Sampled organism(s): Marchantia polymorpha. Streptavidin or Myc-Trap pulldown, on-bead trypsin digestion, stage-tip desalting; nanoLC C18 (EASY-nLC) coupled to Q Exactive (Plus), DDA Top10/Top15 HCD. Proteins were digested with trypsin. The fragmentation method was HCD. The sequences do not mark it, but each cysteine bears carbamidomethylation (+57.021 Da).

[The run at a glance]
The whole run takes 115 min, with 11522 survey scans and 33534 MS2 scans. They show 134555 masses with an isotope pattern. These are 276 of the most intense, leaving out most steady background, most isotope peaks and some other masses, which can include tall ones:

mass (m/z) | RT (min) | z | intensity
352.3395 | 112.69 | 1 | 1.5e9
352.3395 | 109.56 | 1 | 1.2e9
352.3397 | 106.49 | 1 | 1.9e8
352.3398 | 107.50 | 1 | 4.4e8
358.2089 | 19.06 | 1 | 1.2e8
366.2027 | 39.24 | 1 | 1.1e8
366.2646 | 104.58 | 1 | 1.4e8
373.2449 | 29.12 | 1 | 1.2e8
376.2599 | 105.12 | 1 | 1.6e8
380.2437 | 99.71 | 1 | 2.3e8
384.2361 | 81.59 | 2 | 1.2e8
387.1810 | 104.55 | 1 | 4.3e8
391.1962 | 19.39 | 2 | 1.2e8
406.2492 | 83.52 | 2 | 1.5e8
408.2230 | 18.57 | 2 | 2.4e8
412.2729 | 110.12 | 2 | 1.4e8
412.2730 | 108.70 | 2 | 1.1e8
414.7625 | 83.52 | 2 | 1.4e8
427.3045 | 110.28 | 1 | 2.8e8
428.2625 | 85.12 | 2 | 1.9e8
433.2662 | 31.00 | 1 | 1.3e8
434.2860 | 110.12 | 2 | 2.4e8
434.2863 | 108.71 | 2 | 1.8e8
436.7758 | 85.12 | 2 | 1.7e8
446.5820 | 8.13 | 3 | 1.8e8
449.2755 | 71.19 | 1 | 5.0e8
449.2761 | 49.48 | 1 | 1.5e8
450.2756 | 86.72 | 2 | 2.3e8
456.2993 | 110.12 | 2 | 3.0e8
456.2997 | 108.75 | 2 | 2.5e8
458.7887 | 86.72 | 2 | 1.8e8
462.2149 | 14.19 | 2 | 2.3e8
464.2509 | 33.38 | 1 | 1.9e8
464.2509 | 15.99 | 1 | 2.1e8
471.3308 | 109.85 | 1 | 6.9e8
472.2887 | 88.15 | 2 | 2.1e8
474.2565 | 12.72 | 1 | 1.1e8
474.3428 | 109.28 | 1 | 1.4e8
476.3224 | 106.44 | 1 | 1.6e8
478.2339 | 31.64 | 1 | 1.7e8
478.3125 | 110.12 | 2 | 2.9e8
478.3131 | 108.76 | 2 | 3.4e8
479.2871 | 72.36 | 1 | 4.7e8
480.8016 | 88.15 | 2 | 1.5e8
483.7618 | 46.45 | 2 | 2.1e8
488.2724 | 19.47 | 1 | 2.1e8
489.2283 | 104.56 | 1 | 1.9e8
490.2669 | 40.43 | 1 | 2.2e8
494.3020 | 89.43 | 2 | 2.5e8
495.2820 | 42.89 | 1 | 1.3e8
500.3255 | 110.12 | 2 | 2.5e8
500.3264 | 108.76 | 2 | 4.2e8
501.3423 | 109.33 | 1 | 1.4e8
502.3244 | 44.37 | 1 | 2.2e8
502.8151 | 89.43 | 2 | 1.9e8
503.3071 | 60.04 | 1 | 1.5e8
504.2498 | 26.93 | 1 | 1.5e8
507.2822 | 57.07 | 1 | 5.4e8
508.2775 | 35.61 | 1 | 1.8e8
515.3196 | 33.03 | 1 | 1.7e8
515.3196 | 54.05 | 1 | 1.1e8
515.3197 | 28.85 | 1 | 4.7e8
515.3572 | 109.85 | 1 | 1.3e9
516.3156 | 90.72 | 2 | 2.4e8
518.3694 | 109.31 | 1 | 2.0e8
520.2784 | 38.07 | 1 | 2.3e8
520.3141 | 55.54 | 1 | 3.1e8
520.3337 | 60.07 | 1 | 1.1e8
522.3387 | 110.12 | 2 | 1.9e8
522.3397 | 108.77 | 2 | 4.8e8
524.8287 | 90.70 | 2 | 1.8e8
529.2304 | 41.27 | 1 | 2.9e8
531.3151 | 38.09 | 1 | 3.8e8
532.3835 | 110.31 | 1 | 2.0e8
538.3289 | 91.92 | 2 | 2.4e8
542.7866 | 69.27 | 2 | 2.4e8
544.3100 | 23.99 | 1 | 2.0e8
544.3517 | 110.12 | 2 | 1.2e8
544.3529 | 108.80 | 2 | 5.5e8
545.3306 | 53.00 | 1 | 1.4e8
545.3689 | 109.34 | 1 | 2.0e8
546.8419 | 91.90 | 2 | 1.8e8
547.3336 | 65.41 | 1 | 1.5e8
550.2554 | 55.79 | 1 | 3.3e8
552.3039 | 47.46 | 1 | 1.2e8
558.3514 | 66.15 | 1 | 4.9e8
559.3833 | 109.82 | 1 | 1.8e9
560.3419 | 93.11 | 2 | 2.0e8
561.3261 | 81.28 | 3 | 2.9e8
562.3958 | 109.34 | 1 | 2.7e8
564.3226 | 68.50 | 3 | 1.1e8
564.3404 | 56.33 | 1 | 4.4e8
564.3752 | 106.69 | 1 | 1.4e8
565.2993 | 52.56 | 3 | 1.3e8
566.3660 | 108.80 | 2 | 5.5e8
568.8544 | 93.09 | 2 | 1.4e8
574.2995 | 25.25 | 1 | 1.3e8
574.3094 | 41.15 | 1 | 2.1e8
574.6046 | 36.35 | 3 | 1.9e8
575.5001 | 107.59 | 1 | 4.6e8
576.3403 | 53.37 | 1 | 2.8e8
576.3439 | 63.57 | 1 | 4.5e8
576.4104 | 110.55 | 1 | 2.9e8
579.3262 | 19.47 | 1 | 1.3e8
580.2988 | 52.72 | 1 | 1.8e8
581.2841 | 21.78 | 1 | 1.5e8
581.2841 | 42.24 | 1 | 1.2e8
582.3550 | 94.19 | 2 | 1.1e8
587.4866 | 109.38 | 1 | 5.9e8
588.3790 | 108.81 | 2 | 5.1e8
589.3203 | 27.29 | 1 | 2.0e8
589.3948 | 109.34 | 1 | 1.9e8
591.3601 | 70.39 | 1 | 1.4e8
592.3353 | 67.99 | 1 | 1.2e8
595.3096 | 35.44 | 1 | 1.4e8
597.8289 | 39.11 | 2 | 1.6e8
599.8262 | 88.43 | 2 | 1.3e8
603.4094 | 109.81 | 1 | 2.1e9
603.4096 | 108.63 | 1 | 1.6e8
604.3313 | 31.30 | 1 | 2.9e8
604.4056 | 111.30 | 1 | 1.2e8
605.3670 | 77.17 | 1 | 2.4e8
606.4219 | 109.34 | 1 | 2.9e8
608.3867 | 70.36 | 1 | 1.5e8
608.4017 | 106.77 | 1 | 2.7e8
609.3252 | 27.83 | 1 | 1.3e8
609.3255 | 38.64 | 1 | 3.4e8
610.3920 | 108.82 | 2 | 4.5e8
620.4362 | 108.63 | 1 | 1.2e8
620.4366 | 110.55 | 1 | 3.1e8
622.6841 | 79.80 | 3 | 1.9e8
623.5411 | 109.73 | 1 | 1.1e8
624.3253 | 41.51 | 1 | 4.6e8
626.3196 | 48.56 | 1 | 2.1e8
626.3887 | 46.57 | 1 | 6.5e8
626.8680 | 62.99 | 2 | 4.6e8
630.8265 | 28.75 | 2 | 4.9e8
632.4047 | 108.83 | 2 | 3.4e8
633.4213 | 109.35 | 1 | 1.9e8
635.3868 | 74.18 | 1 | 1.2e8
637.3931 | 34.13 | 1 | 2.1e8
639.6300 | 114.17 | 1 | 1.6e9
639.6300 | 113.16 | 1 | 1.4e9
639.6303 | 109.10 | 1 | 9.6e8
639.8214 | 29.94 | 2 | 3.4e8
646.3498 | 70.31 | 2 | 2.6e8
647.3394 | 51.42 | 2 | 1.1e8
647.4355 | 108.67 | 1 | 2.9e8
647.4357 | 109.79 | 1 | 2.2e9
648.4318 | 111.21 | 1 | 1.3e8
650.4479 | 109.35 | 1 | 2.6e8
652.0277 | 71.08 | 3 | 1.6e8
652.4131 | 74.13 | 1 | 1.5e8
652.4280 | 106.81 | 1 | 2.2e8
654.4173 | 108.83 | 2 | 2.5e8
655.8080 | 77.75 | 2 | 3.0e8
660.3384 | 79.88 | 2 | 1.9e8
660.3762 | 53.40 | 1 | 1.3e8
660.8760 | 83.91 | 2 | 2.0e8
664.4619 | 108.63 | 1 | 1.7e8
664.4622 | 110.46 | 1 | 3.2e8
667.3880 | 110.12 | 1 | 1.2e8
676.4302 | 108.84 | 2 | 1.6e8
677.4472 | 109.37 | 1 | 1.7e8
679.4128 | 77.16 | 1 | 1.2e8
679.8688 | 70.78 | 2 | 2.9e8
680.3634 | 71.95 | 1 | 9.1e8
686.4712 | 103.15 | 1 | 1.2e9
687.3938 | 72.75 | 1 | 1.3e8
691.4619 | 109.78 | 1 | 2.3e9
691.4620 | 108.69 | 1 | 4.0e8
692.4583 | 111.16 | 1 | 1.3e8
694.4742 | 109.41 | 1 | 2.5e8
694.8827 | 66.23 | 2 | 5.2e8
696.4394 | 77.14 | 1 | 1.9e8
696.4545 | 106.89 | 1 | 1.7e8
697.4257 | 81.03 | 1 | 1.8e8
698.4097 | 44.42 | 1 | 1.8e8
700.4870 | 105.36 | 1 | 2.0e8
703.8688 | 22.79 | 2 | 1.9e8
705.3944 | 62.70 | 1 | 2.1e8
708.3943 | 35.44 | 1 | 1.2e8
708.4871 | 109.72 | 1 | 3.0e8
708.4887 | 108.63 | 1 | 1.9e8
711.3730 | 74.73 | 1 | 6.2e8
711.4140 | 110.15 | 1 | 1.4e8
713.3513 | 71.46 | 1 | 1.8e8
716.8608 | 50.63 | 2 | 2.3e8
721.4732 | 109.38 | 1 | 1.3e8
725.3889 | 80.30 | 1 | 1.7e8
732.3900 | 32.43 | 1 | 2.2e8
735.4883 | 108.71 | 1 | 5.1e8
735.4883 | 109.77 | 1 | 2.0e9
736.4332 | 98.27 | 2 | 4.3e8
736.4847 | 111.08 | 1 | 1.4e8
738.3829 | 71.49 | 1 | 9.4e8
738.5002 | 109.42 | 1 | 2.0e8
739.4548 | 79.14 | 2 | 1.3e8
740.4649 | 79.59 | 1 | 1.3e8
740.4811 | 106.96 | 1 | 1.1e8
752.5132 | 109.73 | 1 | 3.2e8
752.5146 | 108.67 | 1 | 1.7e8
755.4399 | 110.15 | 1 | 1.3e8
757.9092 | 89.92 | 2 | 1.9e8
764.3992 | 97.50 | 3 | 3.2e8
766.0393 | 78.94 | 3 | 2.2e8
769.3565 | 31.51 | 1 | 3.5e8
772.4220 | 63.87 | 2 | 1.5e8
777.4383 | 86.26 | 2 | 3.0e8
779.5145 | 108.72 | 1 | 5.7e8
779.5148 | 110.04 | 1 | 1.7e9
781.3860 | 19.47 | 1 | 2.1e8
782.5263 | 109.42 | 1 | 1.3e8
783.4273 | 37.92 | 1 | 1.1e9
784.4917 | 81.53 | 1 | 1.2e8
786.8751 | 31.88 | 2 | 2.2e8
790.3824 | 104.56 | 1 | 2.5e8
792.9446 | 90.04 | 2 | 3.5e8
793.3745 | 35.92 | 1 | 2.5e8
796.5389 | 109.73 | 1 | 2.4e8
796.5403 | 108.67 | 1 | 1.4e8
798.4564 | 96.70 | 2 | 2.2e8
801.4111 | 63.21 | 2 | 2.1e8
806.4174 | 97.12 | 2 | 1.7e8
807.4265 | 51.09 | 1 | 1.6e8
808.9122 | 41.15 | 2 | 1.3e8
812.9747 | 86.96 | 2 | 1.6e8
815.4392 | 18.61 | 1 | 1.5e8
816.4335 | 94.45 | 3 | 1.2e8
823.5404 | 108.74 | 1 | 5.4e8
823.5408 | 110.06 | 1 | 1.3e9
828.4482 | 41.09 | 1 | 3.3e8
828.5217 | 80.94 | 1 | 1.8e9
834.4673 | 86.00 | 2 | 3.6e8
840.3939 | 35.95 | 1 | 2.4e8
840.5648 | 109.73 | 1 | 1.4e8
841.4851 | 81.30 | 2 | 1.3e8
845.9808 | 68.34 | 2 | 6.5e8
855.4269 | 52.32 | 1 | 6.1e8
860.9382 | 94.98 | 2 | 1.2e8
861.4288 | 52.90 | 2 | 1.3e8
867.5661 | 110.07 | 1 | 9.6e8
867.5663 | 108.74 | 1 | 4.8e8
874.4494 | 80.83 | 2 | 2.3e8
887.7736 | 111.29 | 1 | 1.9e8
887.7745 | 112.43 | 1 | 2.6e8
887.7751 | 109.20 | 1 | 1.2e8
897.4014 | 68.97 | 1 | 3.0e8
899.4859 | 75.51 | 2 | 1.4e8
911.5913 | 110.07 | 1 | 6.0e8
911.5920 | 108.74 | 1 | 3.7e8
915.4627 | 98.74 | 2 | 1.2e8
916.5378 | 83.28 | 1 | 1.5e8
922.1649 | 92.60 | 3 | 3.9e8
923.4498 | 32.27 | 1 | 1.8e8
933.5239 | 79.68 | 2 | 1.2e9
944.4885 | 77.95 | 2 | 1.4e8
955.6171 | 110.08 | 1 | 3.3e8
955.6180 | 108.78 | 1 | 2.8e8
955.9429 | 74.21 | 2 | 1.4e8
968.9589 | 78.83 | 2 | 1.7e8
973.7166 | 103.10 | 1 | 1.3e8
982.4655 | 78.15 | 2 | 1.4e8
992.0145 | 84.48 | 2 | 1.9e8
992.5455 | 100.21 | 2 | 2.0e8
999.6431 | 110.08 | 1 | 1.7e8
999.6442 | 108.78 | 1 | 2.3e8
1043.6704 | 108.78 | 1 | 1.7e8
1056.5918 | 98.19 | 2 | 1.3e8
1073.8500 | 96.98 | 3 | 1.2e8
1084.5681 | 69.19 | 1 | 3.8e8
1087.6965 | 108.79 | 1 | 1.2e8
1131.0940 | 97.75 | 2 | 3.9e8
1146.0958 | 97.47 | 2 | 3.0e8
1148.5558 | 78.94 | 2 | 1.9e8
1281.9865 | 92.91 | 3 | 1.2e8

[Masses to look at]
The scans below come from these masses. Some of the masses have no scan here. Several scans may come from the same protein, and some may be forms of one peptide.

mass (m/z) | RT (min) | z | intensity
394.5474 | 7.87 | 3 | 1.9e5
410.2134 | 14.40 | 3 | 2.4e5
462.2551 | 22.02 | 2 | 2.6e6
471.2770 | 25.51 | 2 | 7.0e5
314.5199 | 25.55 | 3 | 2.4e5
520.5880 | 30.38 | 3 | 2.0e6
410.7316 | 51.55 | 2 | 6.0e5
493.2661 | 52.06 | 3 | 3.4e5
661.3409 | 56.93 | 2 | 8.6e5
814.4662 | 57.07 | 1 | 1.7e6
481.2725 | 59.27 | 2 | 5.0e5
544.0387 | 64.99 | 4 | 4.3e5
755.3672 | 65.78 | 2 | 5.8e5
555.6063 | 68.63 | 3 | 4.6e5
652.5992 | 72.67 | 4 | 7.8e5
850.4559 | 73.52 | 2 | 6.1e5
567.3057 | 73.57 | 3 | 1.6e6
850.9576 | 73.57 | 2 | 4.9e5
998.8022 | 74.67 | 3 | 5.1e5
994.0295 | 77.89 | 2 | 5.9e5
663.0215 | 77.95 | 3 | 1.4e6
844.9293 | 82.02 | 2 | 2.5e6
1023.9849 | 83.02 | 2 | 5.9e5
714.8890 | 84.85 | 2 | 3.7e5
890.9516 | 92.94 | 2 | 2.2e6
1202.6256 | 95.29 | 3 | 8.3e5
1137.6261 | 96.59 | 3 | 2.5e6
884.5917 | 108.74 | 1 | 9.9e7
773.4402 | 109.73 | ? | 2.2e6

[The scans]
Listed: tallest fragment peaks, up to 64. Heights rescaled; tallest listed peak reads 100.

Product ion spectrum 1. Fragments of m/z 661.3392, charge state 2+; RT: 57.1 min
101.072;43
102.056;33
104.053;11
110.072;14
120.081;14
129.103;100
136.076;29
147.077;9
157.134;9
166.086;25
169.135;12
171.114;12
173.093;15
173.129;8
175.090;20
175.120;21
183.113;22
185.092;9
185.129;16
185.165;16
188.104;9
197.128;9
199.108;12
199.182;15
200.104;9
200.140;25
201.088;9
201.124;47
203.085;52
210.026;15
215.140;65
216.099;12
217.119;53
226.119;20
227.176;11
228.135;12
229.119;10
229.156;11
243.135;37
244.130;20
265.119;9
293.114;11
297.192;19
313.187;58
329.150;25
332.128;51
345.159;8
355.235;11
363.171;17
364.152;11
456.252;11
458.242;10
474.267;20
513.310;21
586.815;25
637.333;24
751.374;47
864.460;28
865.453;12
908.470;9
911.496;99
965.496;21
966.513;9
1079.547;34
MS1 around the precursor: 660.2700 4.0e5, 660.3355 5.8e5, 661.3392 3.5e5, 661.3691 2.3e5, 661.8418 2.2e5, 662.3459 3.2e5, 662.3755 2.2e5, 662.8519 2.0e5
Candidates, best first: {"LENTLNYGLER": "99%"}
Peak labels:
* 102.056 = imm(E)
* 136.076 = imm(Y)
* 175.120 = y1
* 215.140 = a2
* 243.135 = b2
* 456.252 = y4-H2O
* 474.267 = y4
* 637.333 = y5
* 751.374 = y6
* 864.460 = y7
* 965.496 = y8
* 1079.547 = y9

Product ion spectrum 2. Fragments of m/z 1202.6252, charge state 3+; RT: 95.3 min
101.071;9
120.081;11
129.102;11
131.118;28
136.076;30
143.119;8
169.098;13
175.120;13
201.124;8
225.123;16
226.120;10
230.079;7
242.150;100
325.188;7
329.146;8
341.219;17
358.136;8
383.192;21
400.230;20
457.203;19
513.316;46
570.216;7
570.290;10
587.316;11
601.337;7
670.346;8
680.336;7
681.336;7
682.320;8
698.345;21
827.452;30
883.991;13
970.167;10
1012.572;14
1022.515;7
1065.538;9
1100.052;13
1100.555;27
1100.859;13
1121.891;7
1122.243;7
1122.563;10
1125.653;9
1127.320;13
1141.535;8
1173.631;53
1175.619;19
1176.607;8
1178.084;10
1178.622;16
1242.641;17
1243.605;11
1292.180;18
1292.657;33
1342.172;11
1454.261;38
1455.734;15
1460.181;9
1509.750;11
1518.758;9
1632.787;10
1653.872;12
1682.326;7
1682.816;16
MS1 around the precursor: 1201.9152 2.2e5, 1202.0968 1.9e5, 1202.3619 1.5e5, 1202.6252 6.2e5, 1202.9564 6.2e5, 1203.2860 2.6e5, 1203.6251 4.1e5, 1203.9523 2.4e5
Candidates, best first: {"LQVGGDQPQVVEGVGEMDLPGKMDIGTLLDLPQR as its M+1 isotope": "90%"}
Peak labels:
* 101.071 = imm(Q)
* 175.120 = y1
* 225.123 = b2-NH3
* 226.120 = internal-QP
* 230.079 = internal-GGD
* 242.150 = b2
* 325.188 = internal-PQV
* 329.146 = internal-VGGD
* 341.219 = b3
* 358.136 = internal-GGDQ
* 383.192 = internal-DLPG
* 400.230 = y3
* 513.316 = y4
* 570.290 = b6
* 670.346 = a7
* 680.336 = b7-H2O
* 681.336 = b7-H2O M+1
* 698.345 = b7
* 827.452 = y15^2+
* 883.991 = y16^2+
* 1012.572 = y9
* 1022.515 = b10
* 1100.052 = y20^2+
* 1100.555 = y20^2+ M+1
* 1125.653 = y10
* 1178.084 = y22^2+
* 1242.641 = y23^2+
* 1292.180 = y24^2+
* 1454.261 = y27^2+
* 1509.750 = y28-NH3^2+
* 1632.787 = y31^2+
* 1653.872 = y15
* 1682.326 = y32^2+
* 1682.816 = y32^2+ M+1

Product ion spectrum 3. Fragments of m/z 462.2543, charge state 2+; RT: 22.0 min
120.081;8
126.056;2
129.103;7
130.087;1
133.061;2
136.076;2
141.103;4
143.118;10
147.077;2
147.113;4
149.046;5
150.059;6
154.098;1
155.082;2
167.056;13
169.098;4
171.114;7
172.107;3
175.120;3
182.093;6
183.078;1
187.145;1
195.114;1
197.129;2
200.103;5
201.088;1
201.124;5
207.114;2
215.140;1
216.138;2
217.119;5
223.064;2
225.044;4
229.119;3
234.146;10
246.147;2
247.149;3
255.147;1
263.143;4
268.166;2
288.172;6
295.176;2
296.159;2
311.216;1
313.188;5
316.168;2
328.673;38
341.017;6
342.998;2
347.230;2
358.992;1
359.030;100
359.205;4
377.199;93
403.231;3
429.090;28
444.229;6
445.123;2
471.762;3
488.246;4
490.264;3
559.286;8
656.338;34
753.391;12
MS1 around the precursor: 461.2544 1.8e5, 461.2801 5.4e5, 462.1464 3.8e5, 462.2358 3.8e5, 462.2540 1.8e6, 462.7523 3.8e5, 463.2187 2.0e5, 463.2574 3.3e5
Candidates, best first: {"VAPPAESPR": "90%"}
Peak labels:
* 141.103 = internal-AP-CO
* 143.118 = a2
* 169.098 = internal-AP
* 171.114 = b2
* 175.120 = y1
* 183.078 = internal-AE-H2O
* 195.114 = internal-PP
* 201.088 = internal-AE
* 255.147 = y2-NH3
* 268.166 = b3
* 328.673 = y6^2+
* 359.205 = y3
* 377.199 = y7^2+
* 488.246 = y4
* 559.286 = y5
* 656.338 = y6
* 753.391 = y7

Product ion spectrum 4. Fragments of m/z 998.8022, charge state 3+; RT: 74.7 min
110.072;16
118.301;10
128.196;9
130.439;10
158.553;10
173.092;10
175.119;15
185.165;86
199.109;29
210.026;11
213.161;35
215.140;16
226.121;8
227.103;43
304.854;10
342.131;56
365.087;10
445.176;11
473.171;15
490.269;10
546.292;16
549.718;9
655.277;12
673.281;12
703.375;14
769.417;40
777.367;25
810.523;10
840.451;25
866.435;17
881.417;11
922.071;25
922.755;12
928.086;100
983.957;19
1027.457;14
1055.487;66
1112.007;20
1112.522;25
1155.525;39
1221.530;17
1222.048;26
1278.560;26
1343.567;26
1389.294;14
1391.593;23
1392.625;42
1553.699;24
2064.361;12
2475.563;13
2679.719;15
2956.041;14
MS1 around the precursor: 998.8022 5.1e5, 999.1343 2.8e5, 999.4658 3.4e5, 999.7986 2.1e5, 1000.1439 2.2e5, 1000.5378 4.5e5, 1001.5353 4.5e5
Candidates, best first: {"VIPEDMSLGSTSSHPISTCEYGGVVSER": "90%"}
Peak labels:
* 110.072 = imm(H)
* 175.119 = y1
* 185.165 = a2
* 213.161 = b2
* 342.131 = internal-PED
* 473.171 = internal-PEDM
* 490.269 = y4
* 703.375 = y7
* 777.367 = y14^2+
* 866.435 = y8
* 928.086 = y26^3+
* 1055.487 = y20^2+
* 1112.007 = y21^2+
* 1112.522 = b11-H2O
* 1155.525 = y10
* 1278.560 = y24^2+
* 1343.567 = y12
* 1391.593 = y26^2+
* 1553.699 = y14

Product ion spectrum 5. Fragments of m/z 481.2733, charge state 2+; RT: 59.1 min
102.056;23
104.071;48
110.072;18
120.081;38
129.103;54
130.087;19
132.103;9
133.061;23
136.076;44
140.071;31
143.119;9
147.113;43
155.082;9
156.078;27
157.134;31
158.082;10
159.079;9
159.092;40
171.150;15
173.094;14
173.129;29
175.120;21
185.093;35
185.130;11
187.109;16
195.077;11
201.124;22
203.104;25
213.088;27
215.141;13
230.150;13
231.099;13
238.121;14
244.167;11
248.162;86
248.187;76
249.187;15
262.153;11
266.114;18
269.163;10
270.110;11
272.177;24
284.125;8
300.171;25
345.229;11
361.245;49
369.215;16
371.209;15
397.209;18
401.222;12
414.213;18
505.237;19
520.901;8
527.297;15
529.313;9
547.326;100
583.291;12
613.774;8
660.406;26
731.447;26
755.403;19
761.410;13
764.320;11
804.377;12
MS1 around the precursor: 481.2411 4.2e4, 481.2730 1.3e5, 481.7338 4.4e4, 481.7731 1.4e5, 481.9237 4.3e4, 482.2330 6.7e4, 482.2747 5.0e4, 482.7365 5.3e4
Candidates, best first: {"ETAIWLTK": "99%"}
Peak labels:
* 102.056 = a1
* 129.103 = y1-H2O
* 130.087 = y1-NH3
* 147.113 = y1
* 159.092 = imm(W)
* 203.104 = a2
* 213.088 = b2-H2O
* 230.150 = y2-H2O
* 231.099 = b2
* 248.162 = y2
* 284.125 = b3-H2O
* 361.245 = y3
* 371.209 = internal-AIW
* 397.209 = b4-H2O
* 401.222 = internal-WLT
* 529.313 = y4-H2O
* 547.326 = y4
* 583.291 = b5-H2O
* 660.406 = y5
* 731.447 = y6
Another precursor seems to contribute: RQELLDALNESR, charge 3, m/z 481.92; its peaks: y1 175.120, y2 262.153, b3 414.213, y4 505.237, b4 527.297, b6 755.403

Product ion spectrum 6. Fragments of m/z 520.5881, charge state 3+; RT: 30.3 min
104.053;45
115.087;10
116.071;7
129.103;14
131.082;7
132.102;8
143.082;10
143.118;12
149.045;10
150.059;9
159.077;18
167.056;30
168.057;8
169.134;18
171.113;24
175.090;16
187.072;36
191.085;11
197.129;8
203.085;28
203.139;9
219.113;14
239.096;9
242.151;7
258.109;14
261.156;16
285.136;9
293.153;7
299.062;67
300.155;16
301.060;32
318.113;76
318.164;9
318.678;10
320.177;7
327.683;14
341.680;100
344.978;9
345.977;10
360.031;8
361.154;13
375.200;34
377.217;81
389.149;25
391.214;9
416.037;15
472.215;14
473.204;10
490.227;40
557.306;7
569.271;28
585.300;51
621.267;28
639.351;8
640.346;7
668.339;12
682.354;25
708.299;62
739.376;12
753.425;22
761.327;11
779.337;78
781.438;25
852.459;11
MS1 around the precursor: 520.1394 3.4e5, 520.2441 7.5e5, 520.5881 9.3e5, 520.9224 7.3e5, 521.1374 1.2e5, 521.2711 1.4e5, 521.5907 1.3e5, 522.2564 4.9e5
Candidates, best first: {"IGREEPVASMDNGGK": "99%"}
Peak labels:
* 104.053 = imm(M)
* 129.103 = y1-H2O
* 131.082 = y3^2+
* 143.118 = a2
* 159.077 = internal-AS
* 169.134 = internal-PV-CO
* 171.113 = b2
* 197.129 = internal-PV
* 261.156 = y3
* 293.153 = b5^2+
* 341.680 = b6^2+
* 375.200 = y4
* 391.214 = b7^2+
* 472.215 = y5-H2O
* 473.204 = y5-NH3
* 490.227 = y5
* 557.306 = a5
* 585.300 = b5
* 621.267 = y6
* 682.354 = b6
* 708.299 = y7
* 761.327 = y8-H2O
* 779.337 = y8
* 852.459 = b8

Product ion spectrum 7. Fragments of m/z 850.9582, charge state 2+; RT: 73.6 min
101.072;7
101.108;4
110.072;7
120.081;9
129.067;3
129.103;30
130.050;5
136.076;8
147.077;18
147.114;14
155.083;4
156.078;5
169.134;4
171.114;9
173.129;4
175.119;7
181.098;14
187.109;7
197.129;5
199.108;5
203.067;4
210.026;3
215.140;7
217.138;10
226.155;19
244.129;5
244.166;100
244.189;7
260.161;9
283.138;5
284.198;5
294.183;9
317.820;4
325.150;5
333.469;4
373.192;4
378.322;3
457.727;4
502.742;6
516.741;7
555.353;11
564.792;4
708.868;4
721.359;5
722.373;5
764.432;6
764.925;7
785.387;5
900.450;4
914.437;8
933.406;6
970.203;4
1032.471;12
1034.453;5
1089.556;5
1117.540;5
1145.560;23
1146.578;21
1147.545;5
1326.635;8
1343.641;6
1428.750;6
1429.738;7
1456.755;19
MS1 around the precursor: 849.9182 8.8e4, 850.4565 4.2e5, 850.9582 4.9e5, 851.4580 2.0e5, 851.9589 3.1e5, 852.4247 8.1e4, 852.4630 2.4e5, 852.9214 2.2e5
Candidates, best first: {"GDFQRAEEVLPTIPK as its M+1 isotope": "99%"}
Peak labels:
* 101.072 = imm(Q)
* 101.108 = imm(K)
* 120.081 = imm(F)
* 129.103 = y1-H2O
* 147.114 = y1
* 226.155 = y2-H2O
* 244.166 = y2
* 516.741 = b9^2+
* 555.353 = y5
* 764.432 = y13^2+
* 933.406 = b8
* 1032.471 = b9
* 1145.560 = b10
* 1326.635 = b12-NH3
* 1343.641 = b12
* 1428.750 = a13
* 1456.755 = b13

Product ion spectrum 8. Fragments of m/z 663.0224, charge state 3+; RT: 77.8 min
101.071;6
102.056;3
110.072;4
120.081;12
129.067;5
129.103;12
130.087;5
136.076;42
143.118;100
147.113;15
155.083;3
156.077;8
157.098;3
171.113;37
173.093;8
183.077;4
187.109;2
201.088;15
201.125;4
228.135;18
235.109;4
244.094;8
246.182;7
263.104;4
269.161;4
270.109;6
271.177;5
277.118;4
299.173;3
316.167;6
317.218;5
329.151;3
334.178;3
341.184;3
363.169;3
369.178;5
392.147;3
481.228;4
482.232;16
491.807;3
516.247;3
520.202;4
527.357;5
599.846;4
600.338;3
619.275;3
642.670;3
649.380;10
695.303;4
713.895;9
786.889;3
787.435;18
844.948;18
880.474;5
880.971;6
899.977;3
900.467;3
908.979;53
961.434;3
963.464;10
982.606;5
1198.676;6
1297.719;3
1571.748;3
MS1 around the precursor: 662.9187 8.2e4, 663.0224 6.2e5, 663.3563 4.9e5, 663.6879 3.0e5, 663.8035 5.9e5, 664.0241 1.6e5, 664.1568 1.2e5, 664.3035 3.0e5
Candidates, best first: {"AVGADFEVTDGERLPLAVK": "99%"}
Peak labels:
* 101.071 = internal-GA-CO
* 102.056 = imm(E)
* 120.081 = imm(F)
* 129.067 = internal-GA
* 129.103 = y1-H2O
* 130.087 = y1-NH3
* 143.118 = a2
* 147.113 = y1
* 157.098 = internal-VG
* 171.113 = b2
* 201.125 = internal-VT
* 228.135 = b3
* 235.109 = internal-DF-CO
* 244.094 = internal-GAD
* 246.182 = y2
* 263.104 = internal-DF
* 271.177 = a4
* 277.118 = internal-FE
* 299.173 = b4
* 317.218 = y3
* 392.147 = internal-DFE
* 491.807 = y9^2+
* 527.357 = y5
* 599.846 = y11^2+
* 649.380 = y12^2+
* 713.895 = y13^2+
* 787.435 = y14^2+
* 844.948 = y15^2+
* 880.474 = y16^2+
* 880.971 = y16^2+ M+1
* 899.977 = y17-H2O^2+
* 900.467 = y17-NH3^2+
* 908.979 = y17^2+
* 982.606 = y9
* 1198.676 = y11

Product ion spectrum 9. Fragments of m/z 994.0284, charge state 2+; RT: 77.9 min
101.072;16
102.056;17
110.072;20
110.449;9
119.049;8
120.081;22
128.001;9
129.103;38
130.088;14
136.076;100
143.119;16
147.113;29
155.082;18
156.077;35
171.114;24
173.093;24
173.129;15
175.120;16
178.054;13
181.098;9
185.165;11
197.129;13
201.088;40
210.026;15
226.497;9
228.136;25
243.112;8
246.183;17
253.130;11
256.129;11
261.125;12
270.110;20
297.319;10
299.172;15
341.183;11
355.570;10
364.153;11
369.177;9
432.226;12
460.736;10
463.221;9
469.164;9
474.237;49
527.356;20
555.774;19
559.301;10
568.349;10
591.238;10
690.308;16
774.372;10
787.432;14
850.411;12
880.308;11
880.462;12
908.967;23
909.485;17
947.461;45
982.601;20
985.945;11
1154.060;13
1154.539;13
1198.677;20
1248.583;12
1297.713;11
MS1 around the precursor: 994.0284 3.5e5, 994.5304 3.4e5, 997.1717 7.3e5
The same neutral mass as scan 8, in a different charge state and at about the same time. Shared peaks include scan 8's y1, y2, y5, y9, y11, y14^2+, y16^2+ and y17^2+.
Candidates, best first: {"AVGADFEVTDGERLPLAVK": "99%"}
Peak labels:
* 102.056 = imm(E)
* 120.081 = imm(F)
* 129.103 = y1-H2O
* 130.088 = y1-NH3
* 143.119 = a2
* 147.113 = y1
* 171.114 = b2
* 228.136 = b3
* 246.183 = y2
* 299.172 = b4
* 527.356 = y5
* 690.308 = b7
* 787.432 = y14^2+
* 880.462 = y16^2+
* 908.967 = y17^2+
* 982.601 = y9
* 1198.677 = y11

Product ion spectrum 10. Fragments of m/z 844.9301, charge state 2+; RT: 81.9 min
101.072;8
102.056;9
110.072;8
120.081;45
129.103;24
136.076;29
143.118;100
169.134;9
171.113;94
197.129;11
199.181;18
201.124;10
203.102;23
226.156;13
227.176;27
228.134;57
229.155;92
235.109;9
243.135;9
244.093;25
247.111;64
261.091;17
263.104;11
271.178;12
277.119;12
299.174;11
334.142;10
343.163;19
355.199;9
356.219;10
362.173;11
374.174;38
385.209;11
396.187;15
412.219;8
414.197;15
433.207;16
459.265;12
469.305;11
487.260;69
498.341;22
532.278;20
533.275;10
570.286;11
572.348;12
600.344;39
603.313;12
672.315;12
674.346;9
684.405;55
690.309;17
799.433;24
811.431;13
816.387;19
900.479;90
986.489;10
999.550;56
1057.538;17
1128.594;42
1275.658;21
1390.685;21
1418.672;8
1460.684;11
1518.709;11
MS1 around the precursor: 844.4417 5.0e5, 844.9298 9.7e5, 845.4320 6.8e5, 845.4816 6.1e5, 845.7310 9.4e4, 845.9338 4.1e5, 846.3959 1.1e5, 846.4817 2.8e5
Relative to scan 9, this peptide measures about 298.20 Da lighter. Shared peaks include that scan's b2, b3, b4 and b7. Shifted by that mass: scan 9's y5 to 229.155 (y2 here), y9 to 684.405 (y6 here), y11 to 900.479 (y8 here).
Candidates, best first: {"AVGADFEVTDGERLPL": "99%"}
Peak labels:
* 102.056 = imm(E)
* 120.081 = imm(F)
* 143.118 = a2
* 171.113 = b2
* 201.124 = internal-VT
* 228.134 = b3
* 229.155 = y2
* 235.109 = internal-DF-CO
* 244.093 = internal-GAD
* 263.104 = internal-DF
* 271.178 = a4
* 277.119 = internal-FE
* 299.174 = b4
* 334.142 = internal-ADF
* 343.163 = internal-VGAD
* 396.187 = b5-H2O
* 414.197 = b5
* 498.341 = y4
* 684.405 = y6
* 690.309 = b7
* 799.433 = y7
* 900.479 = y8
* 999.550 = y9
* 1128.594 = y10
* 1275.658 = y11
* 1390.685 = y12

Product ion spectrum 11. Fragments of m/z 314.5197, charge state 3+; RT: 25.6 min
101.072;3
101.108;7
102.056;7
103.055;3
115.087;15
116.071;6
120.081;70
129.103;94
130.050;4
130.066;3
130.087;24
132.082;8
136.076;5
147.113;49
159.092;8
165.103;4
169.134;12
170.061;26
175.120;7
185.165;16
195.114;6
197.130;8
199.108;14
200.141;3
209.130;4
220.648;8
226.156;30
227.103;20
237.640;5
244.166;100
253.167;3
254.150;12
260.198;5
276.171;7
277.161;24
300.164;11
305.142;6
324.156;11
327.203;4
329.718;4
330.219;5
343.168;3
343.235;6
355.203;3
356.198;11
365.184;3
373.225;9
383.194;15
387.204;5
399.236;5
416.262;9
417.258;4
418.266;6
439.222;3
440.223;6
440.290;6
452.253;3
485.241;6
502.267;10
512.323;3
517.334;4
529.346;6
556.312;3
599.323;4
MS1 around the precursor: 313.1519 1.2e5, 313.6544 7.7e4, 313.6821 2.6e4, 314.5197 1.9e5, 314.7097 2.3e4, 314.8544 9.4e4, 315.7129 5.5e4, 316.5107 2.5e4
Candidates, best first: {"FKPEPVPK": "99%"}
Peak labels:
* 101.108 = imm(K)
* 102.056 = imm(E)
* 120.081 = imm(F)
* 129.103 = y1-H2O
* 130.087 = y1-NH3
* 147.113 = y1
* 169.134 = internal-PV-CO
* 197.130 = internal-PV
* 199.108 = internal-PE-CO
* 220.648 = y4^2+
* 226.156 = y2-H2O
* 227.103 = internal-PE
* 244.166 = y2
* 276.171 = b2
* 300.164 = b5^2+
* 324.156 = internal-PEP
* 343.235 = y3
* 356.198 = b3-NH3
* 373.225 = b3
* 440.290 = y4
* 452.253 = internal-KPEP
* 485.241 = b4-NH3
* 502.267 = b4
* 599.323 = b5

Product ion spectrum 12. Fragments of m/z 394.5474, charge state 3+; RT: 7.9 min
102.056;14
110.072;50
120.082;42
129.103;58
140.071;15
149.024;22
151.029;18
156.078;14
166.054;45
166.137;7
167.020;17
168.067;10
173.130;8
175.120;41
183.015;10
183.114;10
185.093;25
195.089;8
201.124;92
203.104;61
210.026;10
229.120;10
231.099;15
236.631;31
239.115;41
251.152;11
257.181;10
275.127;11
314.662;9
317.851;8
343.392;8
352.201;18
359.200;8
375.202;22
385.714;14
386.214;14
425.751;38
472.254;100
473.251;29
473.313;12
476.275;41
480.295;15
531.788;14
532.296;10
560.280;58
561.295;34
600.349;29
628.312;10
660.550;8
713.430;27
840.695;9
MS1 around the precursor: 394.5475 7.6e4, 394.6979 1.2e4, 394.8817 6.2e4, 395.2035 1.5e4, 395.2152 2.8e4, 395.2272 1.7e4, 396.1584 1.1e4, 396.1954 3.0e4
Candidates, best first: {"TETHLKPAER": "99%"}
Peak labels:
* 102.056 = imm(E)
* 110.072 = imm(H)
* 175.120 = y1
* 203.104 = a2
* 231.099 = b2
* 236.631 = y4^2+
* 317.851 = y8^3+
* 352.201 = internal-THL
* 375.202 = y3
* 425.751 = y7^2+
* 472.254 = y4
* 476.275 = y8^2+
* 480.295 = internal-THLK
* 531.788 = y9-H2O^2+
* 600.349 = y5
* 713.430 = y6

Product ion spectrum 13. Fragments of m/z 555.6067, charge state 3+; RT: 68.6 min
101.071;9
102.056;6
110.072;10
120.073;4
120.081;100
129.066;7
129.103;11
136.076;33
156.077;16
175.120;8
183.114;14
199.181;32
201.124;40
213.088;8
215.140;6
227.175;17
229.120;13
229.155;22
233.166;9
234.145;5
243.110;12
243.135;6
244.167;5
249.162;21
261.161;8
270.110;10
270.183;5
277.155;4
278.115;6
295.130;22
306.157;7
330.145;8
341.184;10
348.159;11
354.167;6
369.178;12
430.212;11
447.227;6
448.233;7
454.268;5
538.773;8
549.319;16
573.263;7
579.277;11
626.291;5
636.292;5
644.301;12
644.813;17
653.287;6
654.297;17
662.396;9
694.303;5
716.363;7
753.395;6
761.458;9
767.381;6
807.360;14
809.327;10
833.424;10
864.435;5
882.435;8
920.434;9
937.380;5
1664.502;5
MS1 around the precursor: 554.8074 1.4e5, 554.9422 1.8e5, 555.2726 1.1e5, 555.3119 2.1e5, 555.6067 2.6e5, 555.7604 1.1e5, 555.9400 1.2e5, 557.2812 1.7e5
Candidates, best first: {"KQ(+0.98)WIVAGADDMCIR as its M+1 isotope": "45%", "KQWIVAGADDMCIR as its M+2 isotope": "35%"}
Either deamidation, or the instrument picked a heavier isotope.
Peak labels, taking the likeliest candidate:
* 175.120 = y1
* 448.233 = y3
* 579.277 = y4
* 694.303 = y5
* 809.327 = y6
* 937.380 = y8

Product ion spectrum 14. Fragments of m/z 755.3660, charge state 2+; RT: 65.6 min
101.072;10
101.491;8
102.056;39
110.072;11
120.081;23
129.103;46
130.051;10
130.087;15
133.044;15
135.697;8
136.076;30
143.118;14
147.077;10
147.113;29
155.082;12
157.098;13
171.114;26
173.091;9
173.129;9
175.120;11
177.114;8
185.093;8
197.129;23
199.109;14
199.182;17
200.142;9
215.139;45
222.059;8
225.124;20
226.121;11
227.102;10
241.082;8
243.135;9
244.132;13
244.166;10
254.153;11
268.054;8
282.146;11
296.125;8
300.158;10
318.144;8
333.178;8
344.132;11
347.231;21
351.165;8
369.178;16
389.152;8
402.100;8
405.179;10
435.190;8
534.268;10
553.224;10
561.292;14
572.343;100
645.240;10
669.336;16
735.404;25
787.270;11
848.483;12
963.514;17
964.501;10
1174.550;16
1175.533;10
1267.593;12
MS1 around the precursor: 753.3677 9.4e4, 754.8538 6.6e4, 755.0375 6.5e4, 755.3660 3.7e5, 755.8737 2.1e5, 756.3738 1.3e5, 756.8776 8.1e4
Candidates, best first: {"ELGSCDLYPQSLK": "99%"}
Peak labels:
* 101.072 = imm(Q)
* 102.056 = a1
* 129.103 = y1-H2O
* 130.087 = y1-NH3
* 133.044 = imm(C(cam))
* 136.076 = imm(Y)
* 143.118 = internal-LG-CO
* 147.113 = y1
* 171.114 = internal-LG
* 215.139 = a2
* 225.124 = b2-H2O
* 226.121 = internal-PQ
* 243.135 = b2
* 282.146 = b3-H2O
* 300.158 = b3
* 347.231 = y3
* 369.178 = b4-H2O
* 389.152 = internal-CDL
* 572.343 = y5
* 735.404 = y6
* 848.483 = y7
* 963.514 = y8
* 1267.593 = y11

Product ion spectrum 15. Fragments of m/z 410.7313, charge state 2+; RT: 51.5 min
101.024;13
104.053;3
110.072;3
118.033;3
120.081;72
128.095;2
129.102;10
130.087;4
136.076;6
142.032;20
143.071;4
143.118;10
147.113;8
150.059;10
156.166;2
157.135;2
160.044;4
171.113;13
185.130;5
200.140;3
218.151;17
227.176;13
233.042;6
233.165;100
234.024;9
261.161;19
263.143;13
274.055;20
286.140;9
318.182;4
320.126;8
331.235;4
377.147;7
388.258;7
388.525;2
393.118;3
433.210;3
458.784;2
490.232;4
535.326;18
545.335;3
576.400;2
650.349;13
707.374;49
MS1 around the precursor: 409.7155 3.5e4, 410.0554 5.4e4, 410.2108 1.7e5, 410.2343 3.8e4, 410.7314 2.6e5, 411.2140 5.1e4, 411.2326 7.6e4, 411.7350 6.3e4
Candidates, best first: {"LGDFGLAK": "98%"}
Peak labels:
* 120.081 = imm(F)
* 129.102 = y1-H2O
* 130.087 = y1-NH3
* 143.118 = a2
* 147.113 = y1
* 157.135 = internal-LA-CO
* 171.113 = b2
* 185.130 = internal-LA
* 200.140 = y2-H2O
* 218.151 = y2
* 286.140 = b3
* 318.182 = internal-FGL
* 320.126 = internal-GDF
* 331.235 = y3
* 377.147 = internal-GDFG
* 388.258 = y4
* 433.210 = b4
* 490.232 = b5
* 535.326 = y5
* 650.349 = y6
* 707.374 = y7

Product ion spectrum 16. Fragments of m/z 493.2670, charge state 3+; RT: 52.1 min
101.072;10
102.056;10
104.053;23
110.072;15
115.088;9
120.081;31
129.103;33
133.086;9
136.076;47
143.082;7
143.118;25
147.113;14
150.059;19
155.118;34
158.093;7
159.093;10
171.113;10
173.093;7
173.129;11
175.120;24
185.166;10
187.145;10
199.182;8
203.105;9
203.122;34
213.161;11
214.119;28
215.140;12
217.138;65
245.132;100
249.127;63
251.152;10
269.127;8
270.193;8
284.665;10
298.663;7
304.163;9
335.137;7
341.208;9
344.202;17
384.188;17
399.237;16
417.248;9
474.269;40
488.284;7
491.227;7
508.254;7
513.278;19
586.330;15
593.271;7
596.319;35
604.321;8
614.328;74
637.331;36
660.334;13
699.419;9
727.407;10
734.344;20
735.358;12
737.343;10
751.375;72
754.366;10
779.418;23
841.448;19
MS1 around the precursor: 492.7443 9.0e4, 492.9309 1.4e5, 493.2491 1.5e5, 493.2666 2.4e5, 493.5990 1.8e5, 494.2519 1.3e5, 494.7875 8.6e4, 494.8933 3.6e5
Against scan 1, this peptide measures about 156.12 Da heavier. The peaks in common include that scan's y1, y4, y5 and y6.
Candidates, best first: {"RLENTLNYGLER": "90%"}
Peak labels:
* 102.056 = imm(E)
* 136.076 = imm(Y)
* 158.093 = y1-NH3
* 175.120 = y1
* 270.193 = b2
* 298.663 = b5-H2O^2+
* 304.163 = y2
* 335.137 = internal-NYG
* 399.237 = b3
* 417.248 = y3
* 474.269 = y4
* 513.278 = b4
* 586.330 = a5
* 596.319 = b5-H2O
* 614.328 = b5
* 637.331 = y5
* 699.419 = a6
* 727.407 = b6
* 734.344 = y6-NH3
* 751.375 = y6
* 841.448 = b7

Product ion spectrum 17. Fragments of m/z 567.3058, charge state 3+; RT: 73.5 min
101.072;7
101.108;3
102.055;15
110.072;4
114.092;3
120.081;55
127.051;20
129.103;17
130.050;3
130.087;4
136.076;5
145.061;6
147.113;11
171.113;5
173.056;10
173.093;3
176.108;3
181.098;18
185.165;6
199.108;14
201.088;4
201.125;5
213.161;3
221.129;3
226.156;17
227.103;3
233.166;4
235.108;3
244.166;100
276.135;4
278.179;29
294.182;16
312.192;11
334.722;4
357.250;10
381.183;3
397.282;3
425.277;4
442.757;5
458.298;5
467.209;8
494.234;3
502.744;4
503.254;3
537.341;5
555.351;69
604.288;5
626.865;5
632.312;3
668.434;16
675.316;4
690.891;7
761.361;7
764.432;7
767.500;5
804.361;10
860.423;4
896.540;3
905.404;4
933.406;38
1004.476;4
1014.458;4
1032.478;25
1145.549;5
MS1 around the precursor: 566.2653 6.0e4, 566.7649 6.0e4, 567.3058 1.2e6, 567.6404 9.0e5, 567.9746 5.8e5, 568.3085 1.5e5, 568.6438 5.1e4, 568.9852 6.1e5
Candidates, best first: {"GDFQRAEEVLPTIPK": "99%"}
Peak labels:
* 101.072 = imm(Q)
* 101.108 = imm(K)
* 102.055 = imm(E)
* 120.081 = imm(F)
* 129.103 = y1-H2O
* 130.087 = y1-NH3
* 145.061 = a2
* 147.113 = y1
* 171.113 = internal-PT-CO
* 173.056 = b2
* 173.093 = internal-AE-CO
* 181.098 = internal-PT-H2O
* 185.165 = internal-VL-CO
* 199.108 = internal-PT
* 201.088 = internal-AE
* 213.161 = internal-VL
* 226.156 = y2-H2O
* 244.166 = y2
* 276.135 = internal-FQ
* 278.179 = y5^2+
* 294.182 = internal-LPT-H2O
* 312.192 = internal-LPT
* 334.722 = y6^2+
* 357.250 = y3
* 425.277 = internal-LPTI
* 458.298 = y4
* 467.209 = b8^2+
* 537.341 = y5-H2O
* 555.351 = y5
* 604.288 = b5
* 626.865 = y11^2+
* 668.434 = y6
* 675.316 = b6
* 690.891 = y12^2+
* 764.432 = y13^2+
* 767.500 = y7
* 804.361 = b7
* 896.540 = y8
* 933.406 = b8
* 1004.476 = a9
* 1014.458 = b9-H2O
* 1032.478 = b9
* 1145.549 = b10

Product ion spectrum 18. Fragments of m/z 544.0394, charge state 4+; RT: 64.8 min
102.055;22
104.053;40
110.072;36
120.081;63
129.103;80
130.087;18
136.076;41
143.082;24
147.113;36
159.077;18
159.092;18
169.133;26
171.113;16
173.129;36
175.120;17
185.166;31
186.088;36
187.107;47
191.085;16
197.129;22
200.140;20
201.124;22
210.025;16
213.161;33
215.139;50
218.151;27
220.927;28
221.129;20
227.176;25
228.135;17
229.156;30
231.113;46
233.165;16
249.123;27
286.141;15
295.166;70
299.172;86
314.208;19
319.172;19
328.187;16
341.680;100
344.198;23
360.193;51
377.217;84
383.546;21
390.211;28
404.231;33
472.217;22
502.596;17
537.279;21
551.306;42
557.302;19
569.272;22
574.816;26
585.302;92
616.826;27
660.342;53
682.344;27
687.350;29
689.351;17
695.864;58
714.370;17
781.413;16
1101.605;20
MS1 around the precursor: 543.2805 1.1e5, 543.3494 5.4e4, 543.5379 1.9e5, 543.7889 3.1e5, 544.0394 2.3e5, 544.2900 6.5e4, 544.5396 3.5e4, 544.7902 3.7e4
Candidates, best first: {"IGREEPVASMDNGGKIIWAK as its M+2 isotope": "99%"}
Peak labels:
* 102.055 = imm(E)
* 104.053 = imm(M)
* 129.103 = y1-H2O
* 130.087 = y1-NH3
* 147.113 = y1
* 159.092 = imm(W)
* 171.113 = b2
* 200.140 = y2-H2O
* 201.124 = y2-NH3
* 218.151 = y2
* 341.680 = b6^2+
* 404.231 = y3
* 472.217 = internal-GREE
* 551.306 = y10^2+
* 557.302 = a5
* 585.302 = b5
* 616.826 = y11^2+
* 660.342 = y12^2+
* 682.344 = b6
* 687.350 = y13-NH3^2+
* 695.864 = y13^2+
* 781.413 = b7
* 1101.605 = y10

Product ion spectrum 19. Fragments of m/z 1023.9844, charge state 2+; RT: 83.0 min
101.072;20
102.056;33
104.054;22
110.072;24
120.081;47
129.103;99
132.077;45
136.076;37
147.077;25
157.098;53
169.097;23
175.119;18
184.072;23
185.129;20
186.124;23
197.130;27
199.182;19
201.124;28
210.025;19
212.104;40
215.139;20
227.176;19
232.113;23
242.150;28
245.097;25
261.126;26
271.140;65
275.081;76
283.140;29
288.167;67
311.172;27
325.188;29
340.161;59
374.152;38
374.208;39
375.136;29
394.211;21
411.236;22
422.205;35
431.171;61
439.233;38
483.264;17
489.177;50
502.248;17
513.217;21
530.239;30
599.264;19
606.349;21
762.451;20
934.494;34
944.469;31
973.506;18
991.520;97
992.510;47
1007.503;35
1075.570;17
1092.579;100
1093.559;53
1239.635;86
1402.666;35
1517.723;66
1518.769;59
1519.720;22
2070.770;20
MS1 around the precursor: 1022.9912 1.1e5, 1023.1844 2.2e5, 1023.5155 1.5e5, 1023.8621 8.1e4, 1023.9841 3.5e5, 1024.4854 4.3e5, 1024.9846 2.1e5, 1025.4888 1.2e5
Candidates, best first: {"GVNCVDYFTGGDRPYLIT": "99%"}
Peak labels:
* 102.056 = y1-H2O
* 120.081 = imm(F)
* 129.103 = a2
* 136.076 = imm(Y)
* 157.098 = b2
* 215.139 = y2-H2O
* 271.140 = b3
* 374.152 = internal-VNC
* 374.208 = internal-PYL
* 375.136 = internal-CVD
* 431.171 = b4
* 489.177 = internal-NCVD
* 513.217 = b5-NH3
* 530.239 = b5
* 606.349 = y5
* 762.451 = y6
* 934.494 = y8
* 973.506 = y9-H2O
* 991.520 = y9
* 1239.635 = y11
* 1517.723 = y13

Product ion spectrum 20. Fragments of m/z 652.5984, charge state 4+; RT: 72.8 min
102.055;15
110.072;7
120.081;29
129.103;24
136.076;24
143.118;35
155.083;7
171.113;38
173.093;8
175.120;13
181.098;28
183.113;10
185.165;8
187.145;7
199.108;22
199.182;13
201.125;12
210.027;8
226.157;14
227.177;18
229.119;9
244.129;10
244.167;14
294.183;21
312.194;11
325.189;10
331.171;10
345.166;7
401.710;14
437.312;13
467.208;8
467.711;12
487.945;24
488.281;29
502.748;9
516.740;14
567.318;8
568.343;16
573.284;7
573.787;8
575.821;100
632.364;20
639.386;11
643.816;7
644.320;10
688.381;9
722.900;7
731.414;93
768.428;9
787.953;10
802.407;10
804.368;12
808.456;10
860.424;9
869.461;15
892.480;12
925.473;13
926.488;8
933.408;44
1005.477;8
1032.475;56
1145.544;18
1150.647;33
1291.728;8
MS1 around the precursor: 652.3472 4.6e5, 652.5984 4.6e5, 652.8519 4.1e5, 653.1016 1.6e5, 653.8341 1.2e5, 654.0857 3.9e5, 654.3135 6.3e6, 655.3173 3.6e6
Candidates, best first: {"GDFQRAEEVLPTIPKEHLNSVAR as its M+1 isotope": "90%"}
Peak labels:
* 102.055 = imm(E)
* 110.072 = imm(H)
* 120.081 = imm(F)
* 143.118 = internal-VA-CO
* 171.113 = internal-VA
* 175.120 = y1
* 181.098 = internal-PT-H2O
* 199.108 = internal-PT
* 201.125 = internal-EV-CO
* 226.157 = internal-PK
* 229.119 = internal-EV
* 294.183 = internal-LPT-H2O
* 312.194 = internal-LPT
* 467.208 = b8^2+
* 467.711 = b8^2+ M+1
* 487.945 = y13^3+
* 488.281 = y13^3+ M+1
* 516.740 = b9^2+
* 573.284 = b10^2+
* 573.787 = b10^2+ M+1
* 575.821 = y10^2+
* 632.364 = y11^2+
* 722.900 = y13-NH3^2+
* 731.414 = y13^2+
* 787.953 = y14^2+
* 804.368 = b7
* 869.461 = prec^3+
* 933.408 = b8
* 1032.475 = b9
* 1150.647 = y10

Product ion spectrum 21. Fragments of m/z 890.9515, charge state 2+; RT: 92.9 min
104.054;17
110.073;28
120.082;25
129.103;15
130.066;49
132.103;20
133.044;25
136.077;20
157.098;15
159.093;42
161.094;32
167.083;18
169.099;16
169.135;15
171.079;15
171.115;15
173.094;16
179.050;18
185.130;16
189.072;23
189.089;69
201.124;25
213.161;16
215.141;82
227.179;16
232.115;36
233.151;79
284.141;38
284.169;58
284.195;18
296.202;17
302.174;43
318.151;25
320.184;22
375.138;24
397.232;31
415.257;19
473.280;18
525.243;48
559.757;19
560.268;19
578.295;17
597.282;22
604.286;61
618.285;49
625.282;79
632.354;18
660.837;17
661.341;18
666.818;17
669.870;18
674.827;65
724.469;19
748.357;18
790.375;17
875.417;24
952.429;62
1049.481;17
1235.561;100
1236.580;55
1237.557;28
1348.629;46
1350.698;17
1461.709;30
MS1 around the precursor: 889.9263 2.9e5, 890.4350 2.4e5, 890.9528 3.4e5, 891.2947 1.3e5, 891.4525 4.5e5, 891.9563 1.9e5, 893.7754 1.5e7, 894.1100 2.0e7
Candidates, best first: {"CVDLHPTEPWILSTL": "99%"}
Peak labels:
* 110.073 = imm(H)
* 132.103 = y1
* 133.044 = a1
* 159.093 = imm(W)
* 161.094 = internal-ST-CO
* 171.079 = internal-ST-H2O
* 189.089 = internal-ST
* 201.124 = internal-LS
* 215.141 = y2-H2O
* 227.179 = internal-IL
* 232.115 = a2
* 233.151 = y2
* 284.141 = internal-PW
* 302.174 = y3-H2O
* 320.184 = y3
* 375.138 = b3
* 415.257 = y4-H2O
* 525.243 = b9^2+
* 618.285 = b10^2+
* 625.282 = b5
* 674.827 = b11^2+
* 952.429 = b8
* 1049.481 = b9
* 1235.561 = b10

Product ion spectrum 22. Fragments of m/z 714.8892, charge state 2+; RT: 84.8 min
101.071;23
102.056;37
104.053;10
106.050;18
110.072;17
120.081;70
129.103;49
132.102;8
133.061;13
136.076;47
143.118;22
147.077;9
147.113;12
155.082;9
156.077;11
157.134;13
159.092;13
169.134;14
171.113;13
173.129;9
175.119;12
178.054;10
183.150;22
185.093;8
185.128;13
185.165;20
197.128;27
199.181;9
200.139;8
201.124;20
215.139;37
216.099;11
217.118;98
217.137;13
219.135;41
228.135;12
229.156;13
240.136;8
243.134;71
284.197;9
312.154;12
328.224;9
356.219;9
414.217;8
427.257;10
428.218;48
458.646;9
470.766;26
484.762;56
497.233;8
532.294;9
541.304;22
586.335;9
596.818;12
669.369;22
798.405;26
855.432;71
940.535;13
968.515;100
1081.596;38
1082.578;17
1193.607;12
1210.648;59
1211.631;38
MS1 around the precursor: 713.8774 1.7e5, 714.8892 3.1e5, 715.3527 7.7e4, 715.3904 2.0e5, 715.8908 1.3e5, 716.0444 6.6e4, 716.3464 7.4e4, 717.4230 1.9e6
Candidates, best first: {"QRAEALEGLLELS": "99%"}
Peak labels:
* 101.071 = a1
* 102.056 = imm(E)
* 106.050 = y1
* 201.124 = y2-H2O
* 219.135 = y2
* 284.197 = internal-GLL
* 356.219 = internal-LLE
* 428.218 = b8^2+
* 484.762 = b9^2+
* 532.294 = b10-H2O^2+
* 541.304 = b10^2+
* 596.818 = b11-H2O^2+
* 669.369 = b6
* 798.405 = b7
* 855.432 = b8
* 968.515 = b9
* 1081.596 = b10
* 1193.607 = b11-NH3
* 1210.648 = b11

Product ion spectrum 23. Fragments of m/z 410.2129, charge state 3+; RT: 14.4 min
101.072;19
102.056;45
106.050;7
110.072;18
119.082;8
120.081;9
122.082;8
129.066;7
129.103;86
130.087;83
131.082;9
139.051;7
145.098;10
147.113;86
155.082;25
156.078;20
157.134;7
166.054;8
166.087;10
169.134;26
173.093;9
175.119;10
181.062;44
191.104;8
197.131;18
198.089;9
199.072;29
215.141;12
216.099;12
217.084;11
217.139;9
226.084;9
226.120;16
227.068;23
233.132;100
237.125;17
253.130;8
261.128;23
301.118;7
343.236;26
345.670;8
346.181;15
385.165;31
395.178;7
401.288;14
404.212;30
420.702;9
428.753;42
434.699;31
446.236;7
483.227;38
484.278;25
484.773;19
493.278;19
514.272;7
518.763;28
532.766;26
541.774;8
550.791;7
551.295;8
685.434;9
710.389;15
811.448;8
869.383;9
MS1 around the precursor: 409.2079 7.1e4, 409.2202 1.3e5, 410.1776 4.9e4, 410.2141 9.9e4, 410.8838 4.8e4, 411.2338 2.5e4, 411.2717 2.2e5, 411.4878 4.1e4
Candidates, best first: {"QDEGNSRVPVK": "95%"}
Peak labels:
* 101.072 = a1
* 102.056 = imm(E)
* 129.103 = y1-H2O
* 130.087 = y1-NH3
* 147.113 = y1
* 169.134 = internal-VP-CO
* 197.131 = internal-VP
* 216.099 = a2
* 226.084 = b2-H2O
* 227.068 = b2-NH3
* 301.118 = internal-EGN
* 343.236 = y3
* 385.165 = b7-H2O^2+
* 404.212 = prec-H2O^3+
* 428.753 = y8^2+
* 434.699 = b8-H2O^2+
* 483.227 = b9-H2O^2+
* 493.278 = y9^2+
* 532.766 = b10-H2O^2+
* 550.791 = y10^2+
* 551.295 = y10^2+ M+1
* 685.434 = y6
* 869.383 = b8-NH3

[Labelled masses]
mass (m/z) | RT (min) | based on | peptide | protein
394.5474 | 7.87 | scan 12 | TETHLKPAER | non-specific serine/threonine protein kinase (A0AAF6BEX3)
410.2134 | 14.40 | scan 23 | QDEGNSRVPVK | non-specific serine/threonine protein kinase (A0AAF6BEX3)
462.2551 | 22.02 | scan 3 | VAPPAESPR | non-specific serine/threonine protein kinase (A0AAF6BEX3)
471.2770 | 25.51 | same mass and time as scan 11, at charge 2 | FKPEPVPK | non-specific serine/threonine protein kinase (A0AAF6BEX3)
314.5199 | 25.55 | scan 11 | FKPEPVPK | non-specific serine/threonine protein kinase (A0AAF6BEX3)
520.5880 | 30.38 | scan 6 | IGREEPVASMDNGGK | Coatomer subunit beta' (A0AAF6AX93)
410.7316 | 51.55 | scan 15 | LGDFGLAK | non-specific serine/threonine protein kinase (A0AAF6BEX3)
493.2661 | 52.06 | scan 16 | RLENTLNYGLER | Coatomer subunit beta' (A0AAF6AX93)
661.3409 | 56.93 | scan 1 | LENTLNYGLER | Coatomer subunit beta' (A0AAF6AX93)
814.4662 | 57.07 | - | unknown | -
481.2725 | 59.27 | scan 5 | ETAIWLTK | non-specific serine/threonine protein kinase (A0AAF6BEX3)
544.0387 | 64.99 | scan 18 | IGREEPVASMDNGGKIIWAK as its M+2 isotope | Coatomer subunit beta' (A0AAF6AX93)
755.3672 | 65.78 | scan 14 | ELGSCDLYPQSLK | Coatomer subunit beta' (A0AAF6AX93)
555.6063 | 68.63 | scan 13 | KQ(+0.98)WIVAGADDMCIR as its M+1 isotope (only a guess) | Coatomer subunit beta' (A0AAF6AX93), if the peptide is right
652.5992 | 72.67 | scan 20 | GDFQRAEEVLPTIPKEHLNSVAR as its M+1 isotope | Coatomer subunit beta' (A0AAF6AX93)
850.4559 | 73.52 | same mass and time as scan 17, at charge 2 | GDFQRAEEVLPTIPK | Coatomer subunit beta' (A0AAF6AX93)
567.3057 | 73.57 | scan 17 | GDFQRAEEVLPTIPK | Coatomer subunit beta' (A0AAF6AX93)
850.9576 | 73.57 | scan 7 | GDFQRAEEVLPTIPK as its M+1 isotope | Coatomer subunit beta' (A0AAF6AX93)
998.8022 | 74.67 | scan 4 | VIPEDMSLGSTSSHPISTCEYGGVVSER | non-specific serine/threonine protein kinase (A0AAF6BEX3)
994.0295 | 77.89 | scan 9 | AVGADFEVTDGERLPLAVK | Coatomer subunit beta' (A0AAF6AX93)
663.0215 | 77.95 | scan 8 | AVGADFEVTDGERLPLAVK | Coatomer subunit beta' (A0AAF6AX93)
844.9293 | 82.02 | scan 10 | AVGADFEVTDGERLPL | Coatomer subunit beta' (A0AAF6AX93)
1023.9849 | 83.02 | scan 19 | GVNCVDYFTGGDRPYLIT | Coatomer subunit beta' (A0AAF6AX93)
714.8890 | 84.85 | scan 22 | QRAEALEGLLELS | non-specific serine/threonine protein kinase (A0AAF6BEX3)
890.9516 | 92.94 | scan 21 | CVDLHPTEPWILSTL | Coatomer subunit beta' (A0AAF6AX93)
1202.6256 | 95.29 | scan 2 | LQVGGDQPQVVEGVGEMDLPGKMDIGTLLDLPQR as its M+1 isotope | non-specific serine/threonine protein kinase (A0AAF6BEX3)
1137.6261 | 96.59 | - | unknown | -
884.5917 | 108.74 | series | likely an ethoxylated polymer, one of a series with steps of C2H4O | -
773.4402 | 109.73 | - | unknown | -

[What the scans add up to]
- Scans 1, 6, 7, 8, 9, 10, 14, 16, 17, 18, 19, 20 and 21: 11 peptides of Coatomer subunit beta' (Mp_3g04060, A0AAF6AX93). These scans cover residues 20-34, 187-204, 262-273, 299-318, 329-360 and 602-624 of its 916 residues. Scan 13 may belong here too.
- Scans 2, 3, 4, 5, 11, 12, 15, 22 and 23: 9 peptides of non-specific serine/threonine protein kinase (Mp_5g04500, A0AAF6BEX3). These scans cover residues 149-156, 386-406, 417-425, 434-441, 584-611, 779-812, 850-862 and 890-897 of its 921 residues.